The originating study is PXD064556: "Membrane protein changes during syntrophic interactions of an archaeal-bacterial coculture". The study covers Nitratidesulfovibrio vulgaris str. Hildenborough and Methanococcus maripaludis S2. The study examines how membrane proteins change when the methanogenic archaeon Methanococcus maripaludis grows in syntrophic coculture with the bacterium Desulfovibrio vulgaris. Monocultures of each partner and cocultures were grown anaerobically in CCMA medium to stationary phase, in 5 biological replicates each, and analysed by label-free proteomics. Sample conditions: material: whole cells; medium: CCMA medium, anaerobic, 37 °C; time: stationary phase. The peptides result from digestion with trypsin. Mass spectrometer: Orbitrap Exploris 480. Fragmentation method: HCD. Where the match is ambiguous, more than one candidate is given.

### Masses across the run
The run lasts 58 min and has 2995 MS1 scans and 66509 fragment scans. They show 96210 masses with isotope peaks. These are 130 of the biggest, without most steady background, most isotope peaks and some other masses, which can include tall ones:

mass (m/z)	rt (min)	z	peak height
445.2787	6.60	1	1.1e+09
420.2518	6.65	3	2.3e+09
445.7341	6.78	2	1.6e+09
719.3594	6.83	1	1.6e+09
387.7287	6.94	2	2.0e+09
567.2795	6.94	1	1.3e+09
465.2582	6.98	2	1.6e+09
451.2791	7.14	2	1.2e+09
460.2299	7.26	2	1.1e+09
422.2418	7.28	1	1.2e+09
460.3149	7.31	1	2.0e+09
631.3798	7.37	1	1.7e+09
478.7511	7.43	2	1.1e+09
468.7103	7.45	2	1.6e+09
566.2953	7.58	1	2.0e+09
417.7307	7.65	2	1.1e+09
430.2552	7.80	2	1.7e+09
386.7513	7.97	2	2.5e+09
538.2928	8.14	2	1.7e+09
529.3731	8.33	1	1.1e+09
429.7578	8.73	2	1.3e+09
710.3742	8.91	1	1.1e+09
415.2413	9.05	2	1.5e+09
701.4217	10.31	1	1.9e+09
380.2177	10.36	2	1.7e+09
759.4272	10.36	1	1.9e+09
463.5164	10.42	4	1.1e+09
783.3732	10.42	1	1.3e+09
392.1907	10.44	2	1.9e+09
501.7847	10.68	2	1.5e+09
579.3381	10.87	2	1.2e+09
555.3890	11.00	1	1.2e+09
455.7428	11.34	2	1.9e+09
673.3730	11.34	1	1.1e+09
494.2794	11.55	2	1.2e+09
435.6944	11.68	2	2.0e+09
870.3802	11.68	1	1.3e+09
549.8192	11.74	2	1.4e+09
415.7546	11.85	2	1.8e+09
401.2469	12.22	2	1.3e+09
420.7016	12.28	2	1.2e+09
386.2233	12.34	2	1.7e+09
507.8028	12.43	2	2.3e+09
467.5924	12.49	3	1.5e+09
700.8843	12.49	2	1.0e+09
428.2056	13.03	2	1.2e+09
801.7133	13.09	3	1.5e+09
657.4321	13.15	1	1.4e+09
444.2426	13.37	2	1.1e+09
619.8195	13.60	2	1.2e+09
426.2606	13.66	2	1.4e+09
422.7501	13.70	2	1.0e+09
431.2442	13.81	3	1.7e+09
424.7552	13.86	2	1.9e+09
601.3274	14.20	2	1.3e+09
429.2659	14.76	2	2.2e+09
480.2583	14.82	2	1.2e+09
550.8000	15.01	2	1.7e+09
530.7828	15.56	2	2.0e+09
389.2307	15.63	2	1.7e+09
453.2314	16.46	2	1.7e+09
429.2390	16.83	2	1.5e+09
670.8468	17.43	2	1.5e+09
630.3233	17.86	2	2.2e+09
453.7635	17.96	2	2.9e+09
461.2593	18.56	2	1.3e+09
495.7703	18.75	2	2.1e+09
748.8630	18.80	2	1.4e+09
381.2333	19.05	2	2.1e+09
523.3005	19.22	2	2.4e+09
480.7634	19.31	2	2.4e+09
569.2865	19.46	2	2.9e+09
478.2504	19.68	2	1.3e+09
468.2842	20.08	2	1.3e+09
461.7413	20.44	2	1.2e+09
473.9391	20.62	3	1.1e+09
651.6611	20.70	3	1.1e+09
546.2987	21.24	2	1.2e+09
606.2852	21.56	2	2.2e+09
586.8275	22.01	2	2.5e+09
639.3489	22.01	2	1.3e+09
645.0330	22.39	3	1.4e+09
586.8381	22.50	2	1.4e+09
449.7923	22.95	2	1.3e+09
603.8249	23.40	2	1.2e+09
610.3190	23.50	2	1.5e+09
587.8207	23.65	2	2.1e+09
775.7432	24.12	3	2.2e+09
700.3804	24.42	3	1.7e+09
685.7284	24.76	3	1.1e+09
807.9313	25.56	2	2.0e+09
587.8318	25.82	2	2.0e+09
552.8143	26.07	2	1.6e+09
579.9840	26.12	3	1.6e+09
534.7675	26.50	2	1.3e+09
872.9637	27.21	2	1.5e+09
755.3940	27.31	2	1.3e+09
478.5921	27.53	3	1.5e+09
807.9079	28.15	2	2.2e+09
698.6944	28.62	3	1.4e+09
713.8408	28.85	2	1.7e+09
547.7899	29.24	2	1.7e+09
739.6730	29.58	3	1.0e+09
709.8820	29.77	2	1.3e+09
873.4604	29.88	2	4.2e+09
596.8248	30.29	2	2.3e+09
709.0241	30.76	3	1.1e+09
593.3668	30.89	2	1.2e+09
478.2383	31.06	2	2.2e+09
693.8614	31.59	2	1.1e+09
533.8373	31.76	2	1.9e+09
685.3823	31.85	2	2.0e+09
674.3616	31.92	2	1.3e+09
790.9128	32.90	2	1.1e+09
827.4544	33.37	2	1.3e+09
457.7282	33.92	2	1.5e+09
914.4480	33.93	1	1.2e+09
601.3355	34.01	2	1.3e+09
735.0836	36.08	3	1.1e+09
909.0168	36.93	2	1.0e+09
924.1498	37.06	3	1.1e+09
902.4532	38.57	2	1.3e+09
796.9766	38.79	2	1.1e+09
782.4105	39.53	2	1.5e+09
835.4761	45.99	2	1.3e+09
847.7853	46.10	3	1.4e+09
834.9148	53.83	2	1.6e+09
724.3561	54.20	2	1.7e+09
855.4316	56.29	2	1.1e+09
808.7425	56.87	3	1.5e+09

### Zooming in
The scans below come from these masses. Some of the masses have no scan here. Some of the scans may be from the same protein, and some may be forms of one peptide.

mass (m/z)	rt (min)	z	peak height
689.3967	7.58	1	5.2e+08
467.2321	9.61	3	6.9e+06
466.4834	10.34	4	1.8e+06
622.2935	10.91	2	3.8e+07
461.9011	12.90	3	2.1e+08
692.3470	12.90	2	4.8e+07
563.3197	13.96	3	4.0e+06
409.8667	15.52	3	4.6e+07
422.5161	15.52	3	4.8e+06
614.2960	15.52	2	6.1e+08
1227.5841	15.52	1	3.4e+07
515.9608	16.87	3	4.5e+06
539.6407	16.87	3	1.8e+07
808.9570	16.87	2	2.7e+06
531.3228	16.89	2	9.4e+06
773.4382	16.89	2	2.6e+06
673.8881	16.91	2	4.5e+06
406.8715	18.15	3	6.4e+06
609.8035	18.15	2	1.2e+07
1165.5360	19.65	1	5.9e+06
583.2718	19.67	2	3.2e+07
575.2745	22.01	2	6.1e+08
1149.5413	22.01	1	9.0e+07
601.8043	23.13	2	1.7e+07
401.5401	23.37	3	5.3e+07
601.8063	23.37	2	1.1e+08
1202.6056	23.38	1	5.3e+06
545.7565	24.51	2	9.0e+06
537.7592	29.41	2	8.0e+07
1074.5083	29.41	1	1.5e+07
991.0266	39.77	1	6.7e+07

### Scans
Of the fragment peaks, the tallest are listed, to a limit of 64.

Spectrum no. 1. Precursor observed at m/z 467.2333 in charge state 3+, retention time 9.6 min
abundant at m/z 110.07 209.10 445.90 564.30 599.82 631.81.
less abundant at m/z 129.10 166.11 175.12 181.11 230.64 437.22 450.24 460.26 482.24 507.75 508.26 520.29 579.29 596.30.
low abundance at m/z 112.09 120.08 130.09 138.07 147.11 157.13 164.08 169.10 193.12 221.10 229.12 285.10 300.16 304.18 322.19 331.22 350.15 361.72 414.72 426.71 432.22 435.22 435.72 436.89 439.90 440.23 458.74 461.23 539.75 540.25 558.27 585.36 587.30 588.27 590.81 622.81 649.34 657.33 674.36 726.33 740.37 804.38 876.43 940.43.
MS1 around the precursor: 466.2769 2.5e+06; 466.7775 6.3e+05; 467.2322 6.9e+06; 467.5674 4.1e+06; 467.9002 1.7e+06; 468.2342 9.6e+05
Fragment matches: 175.12 (y1), 331.22 (y2), 166.11 (y2 2+), 460.26 (y3), 230.64 (y3 2+), 674.36 (y5), 482.24 (y8 2+), 539.75 (y9 2+), 596.30 (y10 2+), 631.81 (y11 2+), 209.10 (b2), 322.19 (b3), 437.22 (b4), 508.26 (b5), 579.29 (b6), 726.33 (b7), 940.43 (b9), 558.27 (y4-NH3), 657.33 (y5-NH3), 804.38 (y6-NH3), 450.24 (y8-CH4SO 2+), 507.75 (y9-CH4SO 2+), 564.30 (y10-CH4SO 2+), 587.30 (y10-H2O 2+), 599.82 (y11-CH4SO 2+), 622.81 (y11-H2O 2+), 304.18 (b3-H2O), 876.43 (b9-CH4SO), 181.11 (a2), 445.90 (prec-CH4SO 3+), 461.23 (prec-H2O 3+), 229.12 (LD internal), 300.16 (ALD internal), 110.07 (H immonium), 112.09 (R-NH3 immonium), 540.25 (y9 2+ M+1)
ID: HALDAAM[Oxidation]VDERR
Match confidence: confident
Competing matches: n/a
Protein: Phosphomethylpyrimidine synthase (thiC, Q72C73, Nitratidesulfovibrio vulgaris)

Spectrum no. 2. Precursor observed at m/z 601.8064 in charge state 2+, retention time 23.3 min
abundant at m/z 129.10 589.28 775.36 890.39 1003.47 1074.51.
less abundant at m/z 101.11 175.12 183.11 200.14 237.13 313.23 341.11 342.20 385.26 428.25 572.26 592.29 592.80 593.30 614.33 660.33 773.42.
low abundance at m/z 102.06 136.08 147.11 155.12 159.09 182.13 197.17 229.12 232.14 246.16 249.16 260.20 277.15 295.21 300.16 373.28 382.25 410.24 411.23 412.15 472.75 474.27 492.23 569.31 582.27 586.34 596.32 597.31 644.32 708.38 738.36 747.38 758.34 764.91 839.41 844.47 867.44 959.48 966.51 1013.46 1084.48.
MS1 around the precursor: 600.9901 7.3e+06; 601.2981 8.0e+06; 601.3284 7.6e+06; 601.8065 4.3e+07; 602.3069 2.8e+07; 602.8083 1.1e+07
Fragment matches: 175.12 (y1), 492.23 (y4), 589.28 (y5), 775.36 (y6), 890.39 (y7), 1003.47 (y8), 1074.51 (y9), 200.14 (b2), 313.23 (b3), 428.25 (b4), 614.33 (b5), 572.26 (y5-NH3), 182.13 (b2-H2O), 183.11 (b2-NH3), 295.21 (b3-H2O), 410.24 (b4-H2O), 411.23 (b4-NH3), 596.32 (b5-H2O), 597.31 (b5-NH3), 101.11 (a1), 586.34 (a5), 592.80 (prec-H2O 2+), 593.30 (prec-NH3 2+), 229.12 (LD internal), 300.16 (ALD internal), 102.06 (E immonium), 159.09 (W immonium)
ID: KALDWPGMER
Match confidence: confident
Competing matches: n/a
Protein: Phosphomethylpyrimidine synthase (thiC, Q72C73, Nitratidesulfovibrio vulgaris)

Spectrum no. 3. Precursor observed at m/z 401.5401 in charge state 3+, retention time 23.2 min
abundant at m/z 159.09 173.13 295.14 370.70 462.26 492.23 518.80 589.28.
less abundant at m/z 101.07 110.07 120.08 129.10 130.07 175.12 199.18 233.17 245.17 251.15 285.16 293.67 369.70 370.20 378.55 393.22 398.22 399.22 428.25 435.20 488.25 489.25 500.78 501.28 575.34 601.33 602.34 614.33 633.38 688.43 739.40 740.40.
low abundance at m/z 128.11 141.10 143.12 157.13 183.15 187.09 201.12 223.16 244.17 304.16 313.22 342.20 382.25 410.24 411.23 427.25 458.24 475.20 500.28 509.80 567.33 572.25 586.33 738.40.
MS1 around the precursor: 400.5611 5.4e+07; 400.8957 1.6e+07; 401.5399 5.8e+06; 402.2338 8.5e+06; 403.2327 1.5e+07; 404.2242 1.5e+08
Same neutral mass as scan 2, in a different charge state and at about the same time. The peaks in common include scan 2's b3, b4, b5, y1, y4 and y5.
Fragment matches: 175.12 (y1), 304.16 (y2), 435.20 (y3), 492.23 (y4), 589.28 (y5), 295.14 (y5 2+), 313.22 (b3), 428.25 (b4), 614.33 (b5), 475.20 (y4-NH3), 572.25 (y5-NH3), 410.24 (b4-H2O), 411.23 (b4-NH3), 586.33 (a5), 159.09 (W immonium)
ID: KALDWPGMER
Match confidence: confident
Competing matches: n/a
Protein: Phosphomethylpyrimidine synthase (thiC, Q72C73, Nitratidesulfovibrio vulgaris)

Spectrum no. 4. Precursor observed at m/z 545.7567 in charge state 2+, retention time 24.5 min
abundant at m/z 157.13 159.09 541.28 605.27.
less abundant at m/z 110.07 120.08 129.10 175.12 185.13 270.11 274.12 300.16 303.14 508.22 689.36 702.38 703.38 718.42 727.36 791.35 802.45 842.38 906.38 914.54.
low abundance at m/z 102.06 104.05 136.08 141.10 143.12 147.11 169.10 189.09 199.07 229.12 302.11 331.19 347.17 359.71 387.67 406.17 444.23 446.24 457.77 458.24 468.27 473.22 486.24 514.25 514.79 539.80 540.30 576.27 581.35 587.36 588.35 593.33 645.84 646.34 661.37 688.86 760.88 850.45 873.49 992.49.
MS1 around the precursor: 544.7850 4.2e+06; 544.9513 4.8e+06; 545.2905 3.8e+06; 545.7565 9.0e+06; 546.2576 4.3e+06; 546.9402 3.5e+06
Fragment matches: 175.12 (y1), 508.22 (y4), 605.27 (y5), 303.14 (y5 2+), 791.35 (y6), 906.38 (y7), 185.13 (b2), 300.16 (b3), 486.24 (b4), 444.23 (y4-CH4SO), 541.28 (y5-CH4SO), 727.36 (y6-CH4SO), 387.67 (y6-NH3 2+), 842.38 (y7-CH4SO), 157.13 (a2), 458.24 (a4), 229.12 (LD internal), 274.12 (DW-CO internal), 302.11 (DW internal), 102.06 (E immonium), 104.05 (M immonium), 159.09 (W immonium)
ID: ALDWPGM[Oxidation]ER
Match confidence: confident
Competing matches: n/a
Protein: Phosphomethylpyrimidine synthase (thiC, Q72C73, Nitratidesulfovibrio vulgaris)

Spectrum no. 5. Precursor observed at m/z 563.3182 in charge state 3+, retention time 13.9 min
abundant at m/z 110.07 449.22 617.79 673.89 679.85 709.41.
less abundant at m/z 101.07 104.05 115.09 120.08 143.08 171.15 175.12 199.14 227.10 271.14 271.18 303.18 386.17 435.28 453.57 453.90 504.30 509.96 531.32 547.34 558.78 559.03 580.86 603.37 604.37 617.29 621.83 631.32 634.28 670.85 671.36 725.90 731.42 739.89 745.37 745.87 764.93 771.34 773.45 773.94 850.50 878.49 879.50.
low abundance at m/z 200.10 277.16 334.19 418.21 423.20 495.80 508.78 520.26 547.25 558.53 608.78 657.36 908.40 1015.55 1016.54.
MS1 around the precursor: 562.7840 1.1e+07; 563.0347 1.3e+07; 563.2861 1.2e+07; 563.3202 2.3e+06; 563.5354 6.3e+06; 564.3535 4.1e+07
Fragment matches: 175.12 (y1), 495.80 (y9 2+), 531.32 (y10 2+), 580.86 (y11 2+), 673.89 (y13 2+), 709.41 (y14 2+), 143.08 (b2), 271.14 (b3), 764.93 (y15-NH3 2+), 115.09 (a2), 101.07 (Q immonium), 110.07 (H immonium)
ID: AAQAGEVALGRPHALAR
Match confidence: fairly confident
Competing matches: n/a
Protein: Phosphomethylpyrimidine synthase (thiC, Q72C73, Nitratidesulfovibrio vulgaris)

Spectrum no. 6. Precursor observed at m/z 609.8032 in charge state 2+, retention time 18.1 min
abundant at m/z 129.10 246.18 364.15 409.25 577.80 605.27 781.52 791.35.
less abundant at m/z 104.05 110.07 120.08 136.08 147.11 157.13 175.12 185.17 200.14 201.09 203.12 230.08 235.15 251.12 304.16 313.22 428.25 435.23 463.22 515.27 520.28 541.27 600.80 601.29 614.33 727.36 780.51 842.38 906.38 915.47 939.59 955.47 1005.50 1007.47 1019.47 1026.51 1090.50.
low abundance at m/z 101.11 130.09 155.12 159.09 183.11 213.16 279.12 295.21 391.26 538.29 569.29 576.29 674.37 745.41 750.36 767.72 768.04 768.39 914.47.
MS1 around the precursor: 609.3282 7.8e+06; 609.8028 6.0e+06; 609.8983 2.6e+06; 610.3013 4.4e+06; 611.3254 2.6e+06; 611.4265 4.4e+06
Compared with scan 3, this peptide measures about 15.99 Da heavier. Shared peaks include scan 3's b3, b4, b5, y1 and y2. Shifted by that mass: that scan's y5 to 605.27.
Fragment matches: 175.12 (y1), 304.16 (y2), 605.27 (y5), 791.35 (y6), 906.38 (y7), 1019.47 (y8), 1090.50 (y9), 200.14 (b2), 313.22 (b3), 428.25 (b4), 614.33 (b5), 541.27 (y5-CH4SO), 727.36 (y6-CH4SO), 842.38 (y7-CH4SO), 955.47 (y8-CH4SO), 1026.51 (y9-CH4SO), 183.11 (b2-NH3), 295.21 (b3-H2O), 101.11 (a1), 577.80 (prec-CH4SO 2+), 600.80 (prec-H2O 2+), 601.29 (prec-NH3 2+), 104.05 (M immonium), 159.09 (W immonium)
ID: KALDWPGM[Oxidation]ER
Match confidence: confident
Competing matches: n/a
Protein: Phosphomethylpyrimidine synthase (thiC, Q72C73, Nitratidesulfovibrio vulgaris)

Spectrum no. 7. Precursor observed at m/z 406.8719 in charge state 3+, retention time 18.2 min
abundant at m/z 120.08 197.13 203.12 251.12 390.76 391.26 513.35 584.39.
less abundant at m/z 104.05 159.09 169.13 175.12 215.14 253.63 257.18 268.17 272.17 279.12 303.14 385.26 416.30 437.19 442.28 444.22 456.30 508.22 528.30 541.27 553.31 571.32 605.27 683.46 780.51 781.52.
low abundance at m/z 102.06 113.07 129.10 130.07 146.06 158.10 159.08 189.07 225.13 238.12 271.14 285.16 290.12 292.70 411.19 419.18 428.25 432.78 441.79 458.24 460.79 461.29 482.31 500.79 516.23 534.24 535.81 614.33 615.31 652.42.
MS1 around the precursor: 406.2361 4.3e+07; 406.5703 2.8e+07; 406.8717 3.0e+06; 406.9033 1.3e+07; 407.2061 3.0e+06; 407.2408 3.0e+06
The same neutral mass as scan 6, in a different charge state and at about the same time. The peaks in common include scan 6's b4, b5, y1 and y5.
Fragment matches: 175.12 (y1), 508.22 (y4), 605.27 (y5), 303.14 (y5 2+), 428.25 (b4), 614.33 (b5), 444.22 (y4-CH4SO), 541.27 (y5-CH4SO), 271.14 (y5-CH4SO 2+), 102.06 (E immonium), 104.05 (M immonium), 159.09 (W immonium)
ID: KALDWPGM[Oxidation]ER
Match confidence: fairly confident
Competing matches: n/a
Protein: Phosphomethylpyrimidine synthase (thiC, Q72C73, Nitratidesulfovibrio vulgaris)
Apparently also in the isolation window: FMGTPVAPIRK (3+, m/z 406.24): 279.12 (b2), 416.30 (y3), 437.19 (b4), 513.35 (y4), 534.24 (b5), 584.39 (y5), 683.46 (y6), 780.51 (y7)

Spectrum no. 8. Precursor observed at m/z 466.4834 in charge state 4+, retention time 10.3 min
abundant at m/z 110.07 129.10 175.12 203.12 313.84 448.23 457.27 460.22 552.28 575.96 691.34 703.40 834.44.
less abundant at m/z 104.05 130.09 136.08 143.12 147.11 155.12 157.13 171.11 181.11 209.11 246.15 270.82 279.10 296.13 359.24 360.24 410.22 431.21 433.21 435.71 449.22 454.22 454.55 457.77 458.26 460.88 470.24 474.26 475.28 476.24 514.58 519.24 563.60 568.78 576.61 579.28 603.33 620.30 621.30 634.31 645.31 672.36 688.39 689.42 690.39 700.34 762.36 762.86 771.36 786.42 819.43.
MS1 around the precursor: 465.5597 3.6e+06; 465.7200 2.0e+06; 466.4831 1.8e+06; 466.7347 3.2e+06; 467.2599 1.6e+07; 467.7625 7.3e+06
Against scan 1, the neutral mass is about 463.23 Da heavier. Shared peaks include that scan's b2, b6 and y1. Moved by the same mass, divided by the ion's charge: that scan's y9 2+ to 771.36 (y13 2+ here).
Fragment matches: 175.12 (y1), 270.82 (y6 3+), 470.24 (y7 2+), 313.84 (y7 3+), 476.24 (y12 3+), 771.36 (y13 2+), 514.58 (y13 3+), 552.28 (y14 3+), 575.96 (y15 3+), 209.11 (b2), 579.28 (b6), 563.60 (b15 3+), 519.24 (y8-NH3 2+), 568.78 (y9-NH3 2+), 634.31 (y10-NH3 2+), 762.36 (y13-H2O 2+), 762.86 (y13-NH3 2+), 181.11 (a2), 104.05 (M immonium), 110.07 (H immonium)
ID: HALDAAMVDERRGEHR
Match confidence: confident
Competing matches: n/a
Protein: Phosphomethylpyrimidine synthase (thiC, Q72C73, Nitratidesulfovibrio vulgaris)

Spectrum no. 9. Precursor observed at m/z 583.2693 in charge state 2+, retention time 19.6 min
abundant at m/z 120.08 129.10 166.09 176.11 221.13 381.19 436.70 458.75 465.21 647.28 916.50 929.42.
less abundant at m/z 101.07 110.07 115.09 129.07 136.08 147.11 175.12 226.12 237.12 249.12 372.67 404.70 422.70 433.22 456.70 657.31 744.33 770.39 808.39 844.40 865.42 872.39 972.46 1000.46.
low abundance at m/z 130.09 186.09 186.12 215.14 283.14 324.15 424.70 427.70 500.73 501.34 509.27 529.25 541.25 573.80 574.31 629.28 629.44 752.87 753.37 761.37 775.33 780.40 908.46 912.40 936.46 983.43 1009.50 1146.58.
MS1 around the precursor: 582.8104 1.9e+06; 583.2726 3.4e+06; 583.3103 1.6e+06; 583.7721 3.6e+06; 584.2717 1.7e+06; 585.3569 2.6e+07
Fragment matches: 166.09 (y1), 237.12 (y2), 647.28 (b5), 324.15 (b5 2+), 744.33 (b6), 372.67 (b6 2+), 872.39 (b7), 436.70 (b7 2+), 929.42 (b8), 465.21 (b8 2+), 1000.46 (b9), 500.73 (b9 2+), 629.28 (b5-H2O), 808.39 (b7-CH4SO), 427.70 (b7-H2O 2+), 865.42 (b8-CH4SO), 912.40 (b8-NH3), 456.70 (b8-NH3 2+), 936.46 (b9-CH4SO), 983.43 (b9-NH3), 844.40 (a7), 972.46 (a9), 129.07 (GA internal), 226.12 (PQ internal), 283.14 (PQG internal), 101.07 (Q immonium), 120.08 (F immonium)
ID: M[Oxidation]LRDDPQGAF
Match confidence: confident
Competing matches: n/a
Protein: Phosphomethylpyrimidine synthase (thiC, Q72C73, Nitratidesulfovibrio vulgaris)

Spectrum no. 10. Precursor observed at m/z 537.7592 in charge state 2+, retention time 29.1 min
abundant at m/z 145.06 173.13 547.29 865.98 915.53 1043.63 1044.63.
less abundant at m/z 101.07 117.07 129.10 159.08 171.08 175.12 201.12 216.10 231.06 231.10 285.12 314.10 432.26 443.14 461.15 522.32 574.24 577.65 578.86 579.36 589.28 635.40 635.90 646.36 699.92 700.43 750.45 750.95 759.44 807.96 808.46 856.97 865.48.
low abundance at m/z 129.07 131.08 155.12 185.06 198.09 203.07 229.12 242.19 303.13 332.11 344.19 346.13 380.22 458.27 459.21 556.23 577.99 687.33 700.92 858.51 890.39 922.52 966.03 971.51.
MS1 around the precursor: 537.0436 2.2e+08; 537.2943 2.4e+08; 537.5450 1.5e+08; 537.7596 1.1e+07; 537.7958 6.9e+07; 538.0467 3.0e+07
Against scan 4, this peptide measures about 16.00 Da lighter. Shared peaks include scan 4's y1. Moved by the same mass: that scan's y5 to 589.28, y7 to 890.39.
Fragment matches: 175.12 (y1), 589.28 (y5), 890.39 (y7)
ID: ALDWPGMER
Match confidence: fairly confident
Competing matches: n/a
Protein: Phosphomethylpyrimidine synthase (thiC, Q72C73, Nitratidesulfovibrio vulgaris)
Apparently also in the isolation window: SGASIDDTELIKGVLVDKER (4+, m/z 537.04): 145.06 (b2), 216.10 (b3), 303.13 (b4), 432.26 (y3), 547.29 (y4), 646.36 (y5), 759.44 (y6), 915.53 (y8), 1043.63 (y9)

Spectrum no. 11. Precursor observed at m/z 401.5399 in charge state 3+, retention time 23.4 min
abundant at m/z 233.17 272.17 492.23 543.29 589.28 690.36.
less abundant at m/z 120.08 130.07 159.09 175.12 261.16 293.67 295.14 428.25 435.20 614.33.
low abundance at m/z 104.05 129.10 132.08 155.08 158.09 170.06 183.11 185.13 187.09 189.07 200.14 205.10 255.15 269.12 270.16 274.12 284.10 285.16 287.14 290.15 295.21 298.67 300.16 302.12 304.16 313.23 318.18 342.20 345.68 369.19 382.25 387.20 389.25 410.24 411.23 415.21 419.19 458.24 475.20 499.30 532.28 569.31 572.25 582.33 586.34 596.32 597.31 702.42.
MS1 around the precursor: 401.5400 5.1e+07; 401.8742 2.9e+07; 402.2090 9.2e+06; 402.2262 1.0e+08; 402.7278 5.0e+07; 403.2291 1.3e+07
The same neutral mass as scan 2, at another charge and at about the same time. Shared peaks include scan 2's b2, b3, b4, b5, y1, y4 and y5.
Fragment matches: 175.12 (y1), 304.16 (y2), 435.20 (y3), 492.23 (y4), 589.28 (y5), 295.14 (y5 2+), 200.14 (b2), 313.23 (b3), 428.25 (b4), 614.33 (b5), 158.09 (y1-NH3), 287.14 (y2-NH3), 475.20 (y4-NH3), 572.25 (y5-NH3), 183.11 (b2-NH3), 295.21 (b3-H2O), 410.24 (b4-H2O), 411.23 (b4-NH3), 596.32 (b5-H2O), 298.67 (b5-H2O 2+), 586.34 (a5), 155.08 (PG internal), 185.13 (AL internal), 189.07 (GM internal), 274.12 (DW-CO internal), 300.16 (ALD internal), 302.12 (DW internal), 104.05 (M immonium), 159.09 (W immonium)
ID: KALDWPGMER
Match confidence: confident
Competing matches: n/a
Protein: Phosphomethylpyrimidine synthase (thiC, Q72C73, Nitratidesulfovibrio vulgaris)
Apparently also in the isolation window: IFGVDPR (2+, m/z 402.22): 261.16 (b2), 272.17 (y2), 318.18 (b3), 387.20 (y3), 532.28 (b5), 543.29 (y5), 690.36 (y6)

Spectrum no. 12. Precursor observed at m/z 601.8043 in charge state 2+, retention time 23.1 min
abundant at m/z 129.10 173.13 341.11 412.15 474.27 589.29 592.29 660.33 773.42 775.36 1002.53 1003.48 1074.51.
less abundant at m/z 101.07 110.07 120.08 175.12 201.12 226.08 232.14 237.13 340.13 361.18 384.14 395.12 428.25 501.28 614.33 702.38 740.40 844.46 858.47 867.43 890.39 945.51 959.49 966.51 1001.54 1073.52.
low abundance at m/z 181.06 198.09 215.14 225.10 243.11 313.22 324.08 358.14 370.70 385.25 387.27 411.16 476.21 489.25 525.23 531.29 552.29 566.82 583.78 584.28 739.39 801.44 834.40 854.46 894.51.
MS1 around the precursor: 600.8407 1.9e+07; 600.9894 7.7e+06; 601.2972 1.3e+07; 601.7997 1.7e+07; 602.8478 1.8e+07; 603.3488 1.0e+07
The same neutral mass as scan 11, at another charge and at about the same time. The peaks in common include that scan's b3, b4, b5, y1 and y5.
Fragment matches: 175.12 (y1), 589.29 (y5), 775.36 (y6), 890.39 (y7), 1003.48 (y8), 1074.51 (y9), 313.22 (b3), 428.25 (b4), 614.33 (b5)
ID: KALDWPGMER
Match confidence: fairly confident
Competing matches: n/a
Protein: Phosphomethylpyrimidine synthase (thiC, Q72C73, Nitratidesulfovibrio vulgaris)
Apparently also in the isolation window: QNDALADIEGR (2+, m/z 601.29): 232.14 (y2), 243.11 (b2), 358.14 (b3), 361.18 (y3), 474.27 (y4), 660.33 (y6), 773.42 (y7), 844.46 (y8), 959.49 (y9), 1073.52 (y10)

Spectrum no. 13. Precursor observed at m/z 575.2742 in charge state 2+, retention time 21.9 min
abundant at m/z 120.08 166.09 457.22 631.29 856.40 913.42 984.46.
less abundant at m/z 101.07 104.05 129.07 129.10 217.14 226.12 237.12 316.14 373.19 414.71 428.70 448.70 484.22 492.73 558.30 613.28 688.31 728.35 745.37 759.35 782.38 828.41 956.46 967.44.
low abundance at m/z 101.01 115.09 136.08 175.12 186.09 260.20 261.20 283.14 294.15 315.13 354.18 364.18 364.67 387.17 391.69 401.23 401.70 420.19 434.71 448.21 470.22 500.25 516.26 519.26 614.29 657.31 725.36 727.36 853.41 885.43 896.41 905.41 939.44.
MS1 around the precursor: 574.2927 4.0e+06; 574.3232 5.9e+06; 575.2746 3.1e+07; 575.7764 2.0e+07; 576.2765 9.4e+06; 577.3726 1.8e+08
Against scan 9, the neutral mass is about 15.99 Da lighter. The peaks in common include scan 9's y1 and y2. Shifted by that mass, divided by the ion's charge: scan 9's b5 to 631.29, b6 to 728.35, b6 2+ to 364.67, b7 to 856.40, b7 2+ to 428.70.
Fragment matches: 166.09 (y1), 237.12 (y2), 294.15 (y3), 519.26 (y5), 905.41 (y8), 401.23 (b3), 516.26 (b4), 631.29 (b5), 728.35 (b6), 364.67 (b6 2+), 856.40 (b7), 428.70 (b7 2+), 913.42 (b8), 457.22 (b8 2+), 984.46 (b9), 492.73 (b9 2+), 613.28 (b5-H2O), 420.19 (b7-NH3 2+), 448.21 (b8-H2O 2+), 448.70 (b8-NH3 2+), 967.44 (b9-NH3), 484.22 (b9-NH3 2+), 217.14 (a2), 828.41 (a7), 885.43 (a8), 956.46 (a9), 129.07 (GA internal), 186.09 (QG internal), 226.12 (PQ internal), 283.14 (PQG internal), 354.18 (PQGA internal), 500.25 (LRDD internal), 101.07 (Q immonium), 104.05 (M immonium), 120.08 (F immonium)
ID: MLRDDPQGAF
Match confidence: confident
Competing matches: n/a
Protein: Phosphomethylpyrimidine synthase (thiC, Q72C73, Nitratidesulfovibrio vulgaris)

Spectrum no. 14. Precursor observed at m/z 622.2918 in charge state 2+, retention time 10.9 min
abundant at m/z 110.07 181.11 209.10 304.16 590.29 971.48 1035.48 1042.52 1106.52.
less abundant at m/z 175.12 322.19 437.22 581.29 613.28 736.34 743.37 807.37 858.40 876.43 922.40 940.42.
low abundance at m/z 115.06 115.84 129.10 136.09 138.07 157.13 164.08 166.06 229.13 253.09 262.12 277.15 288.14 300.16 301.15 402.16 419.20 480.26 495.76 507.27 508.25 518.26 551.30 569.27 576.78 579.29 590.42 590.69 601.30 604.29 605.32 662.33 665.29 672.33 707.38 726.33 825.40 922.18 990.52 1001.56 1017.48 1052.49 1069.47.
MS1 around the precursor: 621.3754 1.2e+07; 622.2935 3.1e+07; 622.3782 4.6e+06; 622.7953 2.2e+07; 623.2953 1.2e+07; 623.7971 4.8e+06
Compared with scan 1, the neutral mass is about 156.11 Da lighter. Shared peaks include that scan's b2, b3, b4, b5, b6, b7, b9 and y1. Moved by the same mass: scan 1's y3 to 304.16 (y2 here), y5 to 518.26 (y4 here).
Fragment matches: 175.12 (y1), 304.16 (y2), 518.26 (y4), 665.29 (y5), 736.34 (y6), 807.37 (y7), 922.40 (y8), 1035.48 (y9), 1106.52 (y10), 209.10 (b2), 322.19 (b3), 437.22 (b4), 508.25 (b5), 579.29 (b6), 726.33 (b7), 825.40 (b8), 940.42 (b9), 1069.47 (b10), 402.16 (y3-NH3), 601.30 (y5-CH4SO), 672.33 (y6-CH4SO), 743.37 (y7-CH4SO), 858.40 (y8-CH4SO), 971.48 (y9-CH4SO), 1017.48 (y9-H2O), 1042.52 (y10-CH4SO), 662.33 (b7-CH4SO), 876.43 (b9-CH4SO), 181.11 (a2), 480.26 (a5), 551.30 (a6), 590.29 (prec-CH4SO 2+), 613.28 (prec-H2O 2+), 300.16 (ALD internal), 110.07 (H immonium)
ID: HALDAAM[Oxidation]VDER
Match confidence: confident
Competing matches: n/a
Protein: Phosphomethylpyrimidine synthase (thiC, Q72C73, Nitratidesulfovibrio vulgaris)

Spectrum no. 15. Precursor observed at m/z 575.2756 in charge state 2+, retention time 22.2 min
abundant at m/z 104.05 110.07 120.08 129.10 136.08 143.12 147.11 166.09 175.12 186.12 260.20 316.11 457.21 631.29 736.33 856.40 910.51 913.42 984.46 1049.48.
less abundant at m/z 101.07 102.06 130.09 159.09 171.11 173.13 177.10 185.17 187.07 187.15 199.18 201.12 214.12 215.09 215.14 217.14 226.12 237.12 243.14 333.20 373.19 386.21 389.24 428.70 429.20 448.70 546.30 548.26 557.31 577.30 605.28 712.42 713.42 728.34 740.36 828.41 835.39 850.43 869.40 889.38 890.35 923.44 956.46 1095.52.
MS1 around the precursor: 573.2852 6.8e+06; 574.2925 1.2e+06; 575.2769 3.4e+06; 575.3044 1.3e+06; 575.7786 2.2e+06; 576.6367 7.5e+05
Same precursor as scan 13 and at about the same time. Shared peaks include scan 13's b6, b7, b7 2+, b8, b8 2+, b9, y1 and y2.
Fragment matches: 166.09 (y1), 237.12 (y2), 631.29 (b5), 728.34 (b6), 856.40 (b7), 428.70 (b7 2+), 913.42 (b8), 457.21 (b8 2+), 984.46 (b9), 448.70 (b8-NH3 2+), 217.14 (a2), 956.46 (a9), 101.07 (Q immonium), 104.05 (M immonium), 120.08 (F immonium), 429.20 (b7 2+ M+1)
ID: MLRDDPQGAF
Match confidence: confident
Competing matches: n/a
Protein: Phosphomethylpyrimidine synthase (thiC, Q72C73, Nitratidesulfovibrio vulgaris)

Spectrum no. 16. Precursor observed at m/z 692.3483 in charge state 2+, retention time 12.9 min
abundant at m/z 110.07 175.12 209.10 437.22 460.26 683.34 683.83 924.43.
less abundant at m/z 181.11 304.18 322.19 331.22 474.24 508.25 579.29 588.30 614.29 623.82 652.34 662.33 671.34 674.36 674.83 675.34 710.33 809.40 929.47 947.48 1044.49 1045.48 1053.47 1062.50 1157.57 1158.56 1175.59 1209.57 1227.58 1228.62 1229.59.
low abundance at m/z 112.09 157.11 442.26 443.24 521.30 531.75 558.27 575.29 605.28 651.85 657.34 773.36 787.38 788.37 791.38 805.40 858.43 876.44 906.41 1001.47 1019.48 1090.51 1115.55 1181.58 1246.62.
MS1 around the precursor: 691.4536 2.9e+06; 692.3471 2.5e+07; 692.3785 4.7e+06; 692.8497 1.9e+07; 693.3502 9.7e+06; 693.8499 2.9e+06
Relative to scan 1, the neutral mass is about 16.00 Da lighter. Recurring here: scan 1's b3, b4, b5, b6, y1, y2, y3 and y5. Shifted by that mass, divided by the ion's charge: that scan's b7 to 710.33, b9 to 924.43, y8 2+ to 474.24, y9 2+ to 531.75, y10 2+ to 588.30.
Fragment matches: 175.12 (y1), 331.22 (y2), 460.26 (y3), 575.29 (y4), 674.36 (y5), 805.40 (y6), 876.44 (y7), 947.48 (y8), 474.24 (y8 2+), 1062.50 (y9), 531.75 (y9 2+), 1175.59 (y10), 588.30 (y10 2+), 1246.62 (y11), 623.82 (y11 2+), 209.10 (b2), 322.19 (b3), 437.22 (b4), 508.25 (b5), 579.29 (b6), 710.33 (b7), 809.40 (b8), 924.43 (b9), 1053.47 (b10), 1209.57 (b11), 605.28 (b11 2+), 157.11 (y1-H2O), 442.26 (y3-H2O), 443.24 (y3-NH3), 558.27 (y4-NH3), 657.34 (y5-NH3), 788.37 (y6-NH3), 858.43 (y7-H2O), 929.47 (y8-H2O), 1044.49 (y9-H2O), 1045.48 (y9-NH3), 1157.57 (y10-H2O), 1158.56 (y10-NH3), 1228.62 (y11-H2O), 1229.59 (y11-NH3), 304.18 (b3-H2O), 906.41 (b9-H2O), 181.11 (a2), 1181.58 (a11), 683.34 (prec-H2O 2+), 683.83 (prec-NH3 2+), 110.07 (H immonium), 112.09 (R-NH3 immonium)
ID: HALDAAMVDERR
Match confidence: confident
Competing matches: n/a
Protein: Phosphomethylpyrimidine synthase (thiC, Q72C73, Nitratidesulfovibrio vulgaris)

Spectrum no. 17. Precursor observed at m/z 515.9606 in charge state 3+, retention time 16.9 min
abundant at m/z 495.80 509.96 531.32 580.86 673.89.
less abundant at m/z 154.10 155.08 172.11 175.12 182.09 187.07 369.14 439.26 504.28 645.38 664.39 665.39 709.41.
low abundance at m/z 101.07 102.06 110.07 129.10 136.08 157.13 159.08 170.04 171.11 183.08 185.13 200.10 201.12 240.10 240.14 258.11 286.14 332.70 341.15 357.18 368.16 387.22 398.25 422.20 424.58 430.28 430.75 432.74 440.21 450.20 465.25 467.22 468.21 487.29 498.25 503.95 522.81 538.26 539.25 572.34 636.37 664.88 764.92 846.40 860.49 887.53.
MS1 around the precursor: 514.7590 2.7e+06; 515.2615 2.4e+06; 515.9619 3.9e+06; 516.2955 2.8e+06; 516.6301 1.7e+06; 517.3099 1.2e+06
Against scan 5, the neutral mass is about 142.07 Da lighter. The peaks in common include that scan's y1, y9 2+, y10 2+, y11 2+, y13 2+ and y14 2+.
Fragment matches: 175.12 (y1), 430.28 (y4), 664.39 (y6), 332.70 (y6 2+), 439.26 (y8 2+), 495.80 (y9 2+), 531.32 (y10 2+), 580.86 (y11 2+), 645.38 (y12 2+), 673.89 (y13 2+), 709.41 (y14 2+), 200.10 (b2), 860.49 (y8-NH3), 430.75 (y8-NH3 2+), 487.29 (y9-NH3 2+), 522.81 (y10-NH3 2+), 572.34 (y11-NH3 2+), 636.37 (y12-H2O 2+), 664.88 (y13-H2O 2+), 182.09 (b2-H2O), 183.08 (b2-NH3), 240.10 (b3-NH3), 368.16 (b4-H2O), 369.14 (b4-NH3), 467.22 (b5-H2O), 468.21 (b5-NH3), 538.26 (b6-H2O), 539.25 (b6-NH3), 432.74 (b9-H2O 2+), 101.07 (a1), 172.11 (a2), 509.96 (prec-H2O 3+), 157.13 (AL-CO internal), 159.08 (GE-CO internal), 171.11 (VA internal), 185.13 (AL internal), 187.07 (GE internal), 258.11 (AGE internal), 286.14 (GEV internal), 357.18 (AGEV internal), 398.25 (ALGR internal), 102.06 (E immonium), 110.07 (H immonium)
ID: QAGEVALGRPHALAR
Match confidence: confident
Competing matches: n/a
Protein: Phosphomethylpyrimidine synthase (thiC, Q72C73, Nitratidesulfovibrio vulgaris)

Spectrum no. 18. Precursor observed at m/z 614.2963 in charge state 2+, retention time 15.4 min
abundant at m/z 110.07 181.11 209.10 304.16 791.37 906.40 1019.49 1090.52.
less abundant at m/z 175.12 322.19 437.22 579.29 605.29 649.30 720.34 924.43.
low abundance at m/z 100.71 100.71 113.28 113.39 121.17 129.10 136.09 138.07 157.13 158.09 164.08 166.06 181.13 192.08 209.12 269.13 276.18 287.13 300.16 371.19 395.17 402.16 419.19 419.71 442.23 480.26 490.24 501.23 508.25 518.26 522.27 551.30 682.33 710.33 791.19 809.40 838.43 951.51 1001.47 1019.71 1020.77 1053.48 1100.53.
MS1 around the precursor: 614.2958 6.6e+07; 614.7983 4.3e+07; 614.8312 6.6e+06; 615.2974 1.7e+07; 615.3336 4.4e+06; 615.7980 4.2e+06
Compared with scan 14, this peptide measures about 15.99 Da lighter. Recurring here: that scan's b2, b3, b4, b5, b6, y1, y2 and y4. Moved by the same mass: that scan's b7 to 710.33, b8 to 809.40, b9 to 924.43, b10 to 1053.48, y5 to 649.30.
Fragment matches: 175.12 (y1), 304.16 (y2), 419.19 (y3), 518.26 (y4), 649.30 (y5), 720.34 (y6), 791.37 (y7), 906.40 (y8), 1019.49 (y9), 1090.52 (y10), 209.10 (b2), 322.19 (b3), 437.22 (b4), 508.25 (b5), 579.29 (b6), 710.33 (b7), 809.40 (b8), 924.43 (b9), 1053.48 (b10), 158.09 (y1-NH3), 287.13 (y2-NH3), 402.16 (y3-NH3), 501.23 (y4-NH3), 1001.47 (y9-H2O), 490.24 (b5-H2O), 181.11 (a2), 480.26 (a5), 682.33 (a7), 605.29 (prec-H2O 2+), 300.16 (ALD internal), 371.19 (ALDA internal), 110.07 (H immonium)
ID: HALDAAMVDER
Match confidence: confident
Competing matches: n/a
Protein: Phosphomethylpyrimidine synthase (thiC, Q72C73, Nitratidesulfovibrio vulgaris)

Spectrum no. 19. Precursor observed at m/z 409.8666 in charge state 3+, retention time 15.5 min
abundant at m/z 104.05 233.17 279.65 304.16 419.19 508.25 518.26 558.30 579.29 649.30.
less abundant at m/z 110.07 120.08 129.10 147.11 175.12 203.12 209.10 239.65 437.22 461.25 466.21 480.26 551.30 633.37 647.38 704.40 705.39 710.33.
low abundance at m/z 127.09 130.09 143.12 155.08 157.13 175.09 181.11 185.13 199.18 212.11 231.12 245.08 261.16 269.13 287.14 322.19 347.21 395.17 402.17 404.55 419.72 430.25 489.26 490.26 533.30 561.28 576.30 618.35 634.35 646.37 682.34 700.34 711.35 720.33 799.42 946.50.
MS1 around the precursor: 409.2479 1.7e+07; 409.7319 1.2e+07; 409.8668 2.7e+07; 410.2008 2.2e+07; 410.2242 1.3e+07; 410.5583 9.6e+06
The same neutral mass as scan 18, in a different charge state and at about the same time. Shared peaks include scan 18's b6, b7, y1, y2, y3, y4, y5 and y6.
Fragment matches: 175.12 (y1), 304.16 (y2), 419.19 (y3), 518.26 (y4), 649.30 (y5), 720.33 (y6), 209.10 (b2), 322.19 (b3), 437.22 (b4), 508.25 (b5), 579.29 (b6), 710.33 (b7), 287.14 (y2-NH3), 561.28 (b6-H2O), 181.11 (a2), 480.26 (a5), 551.30 (a6), 157.13 (AL-CO internal), 185.13 (AL internal), 203.12 (MV-CO internal), 231.12 (MV internal), 245.08 (DE internal), 104.05 (M immonium), 110.07 (H immonium)
ID: HALDAAMVDER
Match confidence: confident
Competing matches: n/a
Protein: Phosphomethylpyrimidine synthase (thiC, Q72C73, Nitratidesulfovibrio vulgaris)

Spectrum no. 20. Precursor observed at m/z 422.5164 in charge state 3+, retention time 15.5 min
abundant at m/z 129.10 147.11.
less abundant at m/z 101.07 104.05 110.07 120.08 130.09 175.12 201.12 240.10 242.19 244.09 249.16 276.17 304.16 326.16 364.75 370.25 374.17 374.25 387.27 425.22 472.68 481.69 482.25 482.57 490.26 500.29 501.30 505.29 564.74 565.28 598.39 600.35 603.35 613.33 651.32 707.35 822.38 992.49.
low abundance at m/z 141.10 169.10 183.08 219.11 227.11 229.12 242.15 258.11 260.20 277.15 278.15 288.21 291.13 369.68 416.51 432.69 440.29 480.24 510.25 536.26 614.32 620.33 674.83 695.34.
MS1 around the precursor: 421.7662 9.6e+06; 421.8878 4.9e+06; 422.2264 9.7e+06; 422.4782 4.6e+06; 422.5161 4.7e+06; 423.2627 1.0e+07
Fragment matches: 175.12 (y1), 304.16 (y2), 472.68 (y8 2+), 564.74 (y10 2+), 219.11 (b4 2+), 481.69 (b9 2+), 416.51 (prec-H2O 3+), 104.05 (M immonium), 110.07 (H immonium)
ID: HALDAAMVDER with a calcium ion in place of two protons (+37.947 Da) (unlocalised)
Match confidence: doubtful
Competing matches: n/a
Protein: Phosphomethylpyrimidine synthase (thiC, Q72C73, Nitratidesulfovibrio vulgaris), if the peptide is right

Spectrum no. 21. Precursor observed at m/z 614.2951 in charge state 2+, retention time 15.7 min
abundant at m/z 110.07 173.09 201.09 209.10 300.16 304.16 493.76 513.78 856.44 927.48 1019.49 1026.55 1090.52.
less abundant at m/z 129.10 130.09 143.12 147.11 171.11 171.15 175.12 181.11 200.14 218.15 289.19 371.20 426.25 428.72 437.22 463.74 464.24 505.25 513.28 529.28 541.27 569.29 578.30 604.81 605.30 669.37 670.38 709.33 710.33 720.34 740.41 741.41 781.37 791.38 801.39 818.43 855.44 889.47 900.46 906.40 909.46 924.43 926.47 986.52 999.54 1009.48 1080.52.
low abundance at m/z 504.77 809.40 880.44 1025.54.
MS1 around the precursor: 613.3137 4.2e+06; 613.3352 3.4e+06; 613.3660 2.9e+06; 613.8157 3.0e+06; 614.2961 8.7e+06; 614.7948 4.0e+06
Same neutral mass as scan 19, in a different charge state and at about the same time. Shared peaks include that scan's b2, b4, b7, y1, y2 and y6.
Fragment matches: 175.12 (y1), 304.16 (y2), 720.34 (y6), 791.38 (y7), 906.40 (y8), 1019.49 (y9), 1090.52 (y10), 209.10 (b2), 437.22 (b4), 710.33 (b7), 809.40 (b8), 924.43 (b9), 181.11 (a2), 300.16 (ALD internal), 110.07 (H immonium)
ID: HALDAAMVDER
Match confidence: confident
Competing matches: n/a
Protein: Phosphomethylpyrimidine synthase (thiC, Q72C73, Nitratidesulfovibrio vulgaris)

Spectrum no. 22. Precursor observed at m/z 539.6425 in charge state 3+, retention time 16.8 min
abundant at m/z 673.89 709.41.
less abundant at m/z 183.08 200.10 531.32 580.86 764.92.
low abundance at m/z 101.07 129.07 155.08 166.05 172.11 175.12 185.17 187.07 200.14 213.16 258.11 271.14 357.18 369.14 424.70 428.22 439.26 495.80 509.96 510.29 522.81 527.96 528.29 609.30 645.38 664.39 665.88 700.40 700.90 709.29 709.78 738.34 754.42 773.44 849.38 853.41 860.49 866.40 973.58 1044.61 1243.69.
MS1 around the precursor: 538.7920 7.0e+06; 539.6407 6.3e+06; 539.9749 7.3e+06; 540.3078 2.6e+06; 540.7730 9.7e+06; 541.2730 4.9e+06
Relative to scan 5, this peptide measures about 71.03 Da lighter. Recurring here: scan 5's y1, y9 2+, y10 2+, y11 2+, y13 2+ and y14 2+.
Fragment matches: 175.12 (y1), 664.39 (y6), 439.26 (y8 2+), 495.80 (y9 2+), 531.32 (y10 2+), 580.86 (y11 2+), 645.38 (y12 2+), 673.89 (y13 2+), 709.41 (y14 2+), 773.44 (y15 2+), 200.10 (b2), 271.14 (b3), 860.49 (y8-NH3), 973.58 (y9-NH3), 1044.61 (y10-NH3), 522.81 (y10-NH3 2+), 700.40 (y14-H2O 2+), 700.90 (y14-NH3 2+), 764.92 (y15-NH3 2+), 183.08 (b2-NH3), 609.30 (b7-H2O), 172.11 (a2), 129.07 (AG internal), 187.07 (GE internal), 258.11 (AGE internal), 357.18 (AGEV internal), 101.07 (Q immonium)
ID: AQAGEVALGRPHALAR
Match confidence: confident
Competing matches: n/a
Protein: Phosphomethylpyrimidine synthase (thiC, Q72C73, Nitratidesulfovibrio vulgaris)

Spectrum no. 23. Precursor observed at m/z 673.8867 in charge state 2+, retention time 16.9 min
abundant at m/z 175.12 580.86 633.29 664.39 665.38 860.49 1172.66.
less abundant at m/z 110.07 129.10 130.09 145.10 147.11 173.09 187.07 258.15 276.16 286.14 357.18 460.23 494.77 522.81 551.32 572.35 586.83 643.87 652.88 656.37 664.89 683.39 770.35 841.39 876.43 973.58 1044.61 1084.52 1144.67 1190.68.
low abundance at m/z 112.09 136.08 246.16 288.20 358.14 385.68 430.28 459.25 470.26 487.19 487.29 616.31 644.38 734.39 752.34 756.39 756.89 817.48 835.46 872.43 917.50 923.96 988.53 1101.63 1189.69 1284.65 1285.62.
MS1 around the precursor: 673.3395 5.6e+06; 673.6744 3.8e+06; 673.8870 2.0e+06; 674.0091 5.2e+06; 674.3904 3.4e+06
Against scan 17, this peptide measures about 199.10 Da lighter. Recurring here: that scan's y1, y4, y6 and y11 2+.
Fragment matches: 175.12 (y1), 246.16 (y2), 430.28 (y4), 664.39 (y6), 580.86 (y11 2+), 187.07 (b2), 286.14 (b3), 357.18 (b4), 470.26 (b5), 683.39 (b7), 917.50 (b9), 459.25 (b9 2+), 988.53 (b10), 494.77 (b10 2+), 1101.63 (b11), 551.32 (b11 2+), 1172.66 (b12), 586.83 (b12 2+), 860.49 (y8-NH3), 973.58 (y9-NH3), 487.29 (y9-NH3 2+), 1044.61 (y10-NH3), 522.81 (y10-NH3 2+), 572.35 (y11-NH3 2+), 258.15 (a3), 664.89 (prec-H2O 2+), 665.38 (prec-NH3 2+), 110.07 (H immonium), 112.09 (R-NH3 immonium)
ID: GEVALGRPHALAR
Match confidence: confident
Competing matches: n/a
Protein: Phosphomethylpyrimidine synthase (thiC, Q72C73, Nitratidesulfovibrio vulgaris)

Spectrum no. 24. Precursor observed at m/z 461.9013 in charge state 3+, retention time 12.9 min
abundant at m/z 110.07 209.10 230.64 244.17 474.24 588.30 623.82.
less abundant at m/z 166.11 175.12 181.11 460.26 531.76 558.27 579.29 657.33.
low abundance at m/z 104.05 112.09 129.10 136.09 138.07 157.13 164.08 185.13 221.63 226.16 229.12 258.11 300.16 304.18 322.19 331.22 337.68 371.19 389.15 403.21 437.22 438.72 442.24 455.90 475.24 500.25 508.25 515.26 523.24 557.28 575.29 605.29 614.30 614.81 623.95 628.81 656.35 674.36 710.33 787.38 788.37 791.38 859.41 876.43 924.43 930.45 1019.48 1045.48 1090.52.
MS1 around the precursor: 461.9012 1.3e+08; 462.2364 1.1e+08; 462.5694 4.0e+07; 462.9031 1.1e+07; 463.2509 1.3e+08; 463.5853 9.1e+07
Same neutral mass as scan 16, in a different charge state and at about the same time. Recurring here: that scan's y2, y3, y4, y5, y8 2+, y9 2+, y10 2+ and y11 2+.
Fragment matches: 175.12 (y1), 331.22 (y2), 166.11 (y2 2+), 460.26 (y3), 230.64 (y3 2+), 575.29 (y4), 674.36 (y5), 337.68 (y5 2+), 403.21 (y6 2+), 438.72 (y7 2+), 474.24 (y8 2+), 531.76 (y9 2+), 588.30 (y10 2+), 623.82 (y11 2+), 209.10 (b2), 322.19 (b3), 437.22 (b4), 508.25 (b5), 579.29 (b6), 710.33 (b7), 924.43 (b9), 605.29 (b11 2+), 221.63 (y3-H2O 2+), 557.28 (y4-H2O), 558.27 (y4-NH3), 656.35 (y5-H2O), 657.33 (y5-NH3), 788.37 (y6-NH3), 859.41 (y7-NH3), 930.45 (y8-NH3), 1045.48 (y9-NH3), 523.24 (y9-NH3 2+), 614.81 (y11-H2O 2+), 304.18 (b3-H2O), 181.11 (a2), 455.90 (prec-H2O 3+), 157.13 (AL-CO internal), 185.13 (AL internal), 229.12 (LD internal), 258.11 (DAA internal), 300.16 (ALD internal), 371.19 (ALDA internal), 389.15 (DAAM internal), 104.05 (M immonium), 110.07 (H immonium), 112.09 (R-NH3 immonium)
ID: HALDAAMVDERR
Match confidence: confident
Competing matches: n/a
Protein: Phosphomethylpyrimidine synthase (thiC, Q72C73, Nitratidesulfovibrio vulgaris)

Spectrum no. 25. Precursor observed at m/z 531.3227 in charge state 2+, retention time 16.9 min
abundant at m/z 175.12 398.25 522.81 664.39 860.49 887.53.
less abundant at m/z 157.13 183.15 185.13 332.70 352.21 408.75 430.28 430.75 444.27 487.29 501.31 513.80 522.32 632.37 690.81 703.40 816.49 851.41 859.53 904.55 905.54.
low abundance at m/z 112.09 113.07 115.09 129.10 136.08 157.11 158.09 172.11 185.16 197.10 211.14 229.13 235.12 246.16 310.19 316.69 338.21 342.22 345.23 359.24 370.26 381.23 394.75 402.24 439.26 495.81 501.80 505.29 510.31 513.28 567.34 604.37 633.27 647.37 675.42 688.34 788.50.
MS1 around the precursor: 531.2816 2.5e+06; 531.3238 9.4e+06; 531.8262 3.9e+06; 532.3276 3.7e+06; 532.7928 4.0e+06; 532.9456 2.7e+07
Compared with scan 23, this peptide measures about 285.13 Da lighter. The two peak together, so the shorter may have broken off the longer in the ion source. The peaks in common include that scan's y1, y2, y4 and y6. Shifted by that mass, divided by the ion's charge: that scan's b5 to 185.13 (b2 here), b7 to 398.25 (b4 here), b9 to 632.37 (b6 here), b9 2+ to 316.69 (b6 2+ here), b10 to 703.40 (b7 here).
Fragment matches: 175.12 (y1), 246.16 (y2), 359.24 (y3), 430.28 (y4), 567.34 (y5), 664.39 (y6), 332.70 (y6 2+), 439.26 (y8 2+), 495.81 (y9 2+), 185.13 (b2), 398.25 (b4), 632.37 (b6), 316.69 (b6 2+), 703.40 (b7), 352.21 (b7 2+), 816.49 (b8), 408.75 (b8 2+), 887.53 (b9), 444.27 (b9 2+), 157.11 (y1-H2O), 158.09 (y1-NH3), 229.13 (y2-NH3), 342.22 (y3-NH3), 647.37 (y6-NH3), 402.24 (y7-NH3 2+), 860.49 (y8-NH3), 430.75 (y8-NH3 2+), 487.29 (y9-NH3 2+), 381.23 (b4-NH3), 157.13 (a2), 370.26 (a4), 788.50 (a8), 859.53 (a9), 522.32 (prec-H2O 2+), 522.81 (prec-NH3 2+), 235.12 (PH internal), 112.09 (R-NH3 immonium)
ID: ALGRPHALAR
Match confidence: confident
Competing matches: n/a
Protein: Phosphomethylpyrimidine synthase (thiC, Q72C73, Nitratidesulfovibrio vulgaris)

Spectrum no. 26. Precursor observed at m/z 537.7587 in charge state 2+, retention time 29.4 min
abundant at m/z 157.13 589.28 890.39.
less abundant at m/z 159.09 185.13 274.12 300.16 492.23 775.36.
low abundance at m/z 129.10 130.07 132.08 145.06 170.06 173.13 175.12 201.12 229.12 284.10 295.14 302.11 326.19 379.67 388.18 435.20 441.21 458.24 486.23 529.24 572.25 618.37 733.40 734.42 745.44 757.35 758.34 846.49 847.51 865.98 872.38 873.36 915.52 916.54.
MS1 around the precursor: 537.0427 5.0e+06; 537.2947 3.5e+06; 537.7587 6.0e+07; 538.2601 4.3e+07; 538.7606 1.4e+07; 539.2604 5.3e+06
Same precursor as scan 10 and at about the same time. Shared peaks include that scan's y1, y5 and y7.
Fragment matches: 175.12 (y1), 435.20 (y3), 492.23 (y4), 589.28 (y5), 295.14 (y5 2+), 775.36 (y6), 388.18 (y6 2+), 890.39 (y7), 185.13 (b2), 300.16 (b3), 486.23 (b4), 572.25 (y5-NH3), 757.35 (y6-H2O), 758.34 (y6-NH3), 379.67 (y6-NH3 2+), 872.38 (y7-H2O), 873.36 (y7-NH3), 157.13 (a2), 458.24 (a4), 529.24 (prec-NH3 2+), 201.12 (LD-CO internal), 229.12 (LD internal), 274.12 (DW-CO internal), 302.11 (DW internal), 159.09 (W immonium)
ID: ALDWPGMER
Match confidence: confident
Competing matches: n/a
Protein: Phosphomethylpyrimidine synthase (thiC, Q72C73, Nitratidesulfovibrio vulgaris)

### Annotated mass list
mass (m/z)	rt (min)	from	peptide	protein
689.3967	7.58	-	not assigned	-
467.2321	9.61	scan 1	HALDAAM[Oxidation]VDERR	thiC
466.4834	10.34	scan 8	HALDAAMVDERRGEHR	thiC
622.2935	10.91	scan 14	HALDAAM[Oxidation]VDER	thiC
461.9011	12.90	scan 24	HALDAAMVDERR	thiC
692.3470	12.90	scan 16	HALDAAMVDERR	thiC
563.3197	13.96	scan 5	AAQAGEVALGRPHALAR	thiC
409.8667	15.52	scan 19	HALDAAMVDER	thiC
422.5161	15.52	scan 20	HALDAAMVDER with a calcium ion in place of two protons (+37.947 Da); the site is not settled (only a guess)	thiC, if the peptide is right
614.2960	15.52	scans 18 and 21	HALDAAMVDER	thiC
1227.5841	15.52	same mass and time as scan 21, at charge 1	HALDAAMVDER	thiC
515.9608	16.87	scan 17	QAGEVALGRPHALAR	thiC
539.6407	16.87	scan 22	AQAGEVALGRPHALAR	thiC
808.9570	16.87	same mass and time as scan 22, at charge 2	AQAGEVALGRPHALAR	thiC
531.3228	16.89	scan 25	ALGRPHALAR	thiC
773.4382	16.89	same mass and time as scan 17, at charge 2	QAGEVALGRPHALAR	thiC
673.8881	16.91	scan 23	GEVALGRPHALAR	thiC
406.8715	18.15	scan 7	KALDWPGM[Oxidation]ER	thiC
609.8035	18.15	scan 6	KALDWPGM[Oxidation]ER	thiC
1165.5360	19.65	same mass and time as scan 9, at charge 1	M[Oxidation]LRDDPQGAF	thiC
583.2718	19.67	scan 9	M[Oxidation]LRDDPQGAF	thiC
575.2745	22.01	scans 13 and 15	MLRDDPQGAF	thiC
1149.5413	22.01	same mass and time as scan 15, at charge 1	MLRDDPQGAF	thiC
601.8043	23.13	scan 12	KALDWPGMER	thiC
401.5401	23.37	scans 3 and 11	KALDWPGMER	thiC
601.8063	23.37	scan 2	KALDWPGMER	thiC
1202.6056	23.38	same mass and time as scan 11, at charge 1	KALDWPGMER	thiC
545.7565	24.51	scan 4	ALDWPGM[Oxidation]ER	thiC
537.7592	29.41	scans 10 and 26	ALDWPGMER	thiC
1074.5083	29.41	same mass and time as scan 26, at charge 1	ALDWPGMER	thiC
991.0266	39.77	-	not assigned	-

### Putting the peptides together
- Scans 1, 2, 3, 4, 5, 6, 7, 8, 9, 10, 11, 12, 13, 14, 15, 16, 17, 18, 19, 21, 22, 23, 24, 25 and 26: 11 peptides of Phosphomethylpyrimidine synthase (thiC, Q72C73, Nitratidesulfovibrio vulgaris). These scans cover residues 354-370, 379-404 and 420-429 of its 429 residues. Scan 20 may belong here too.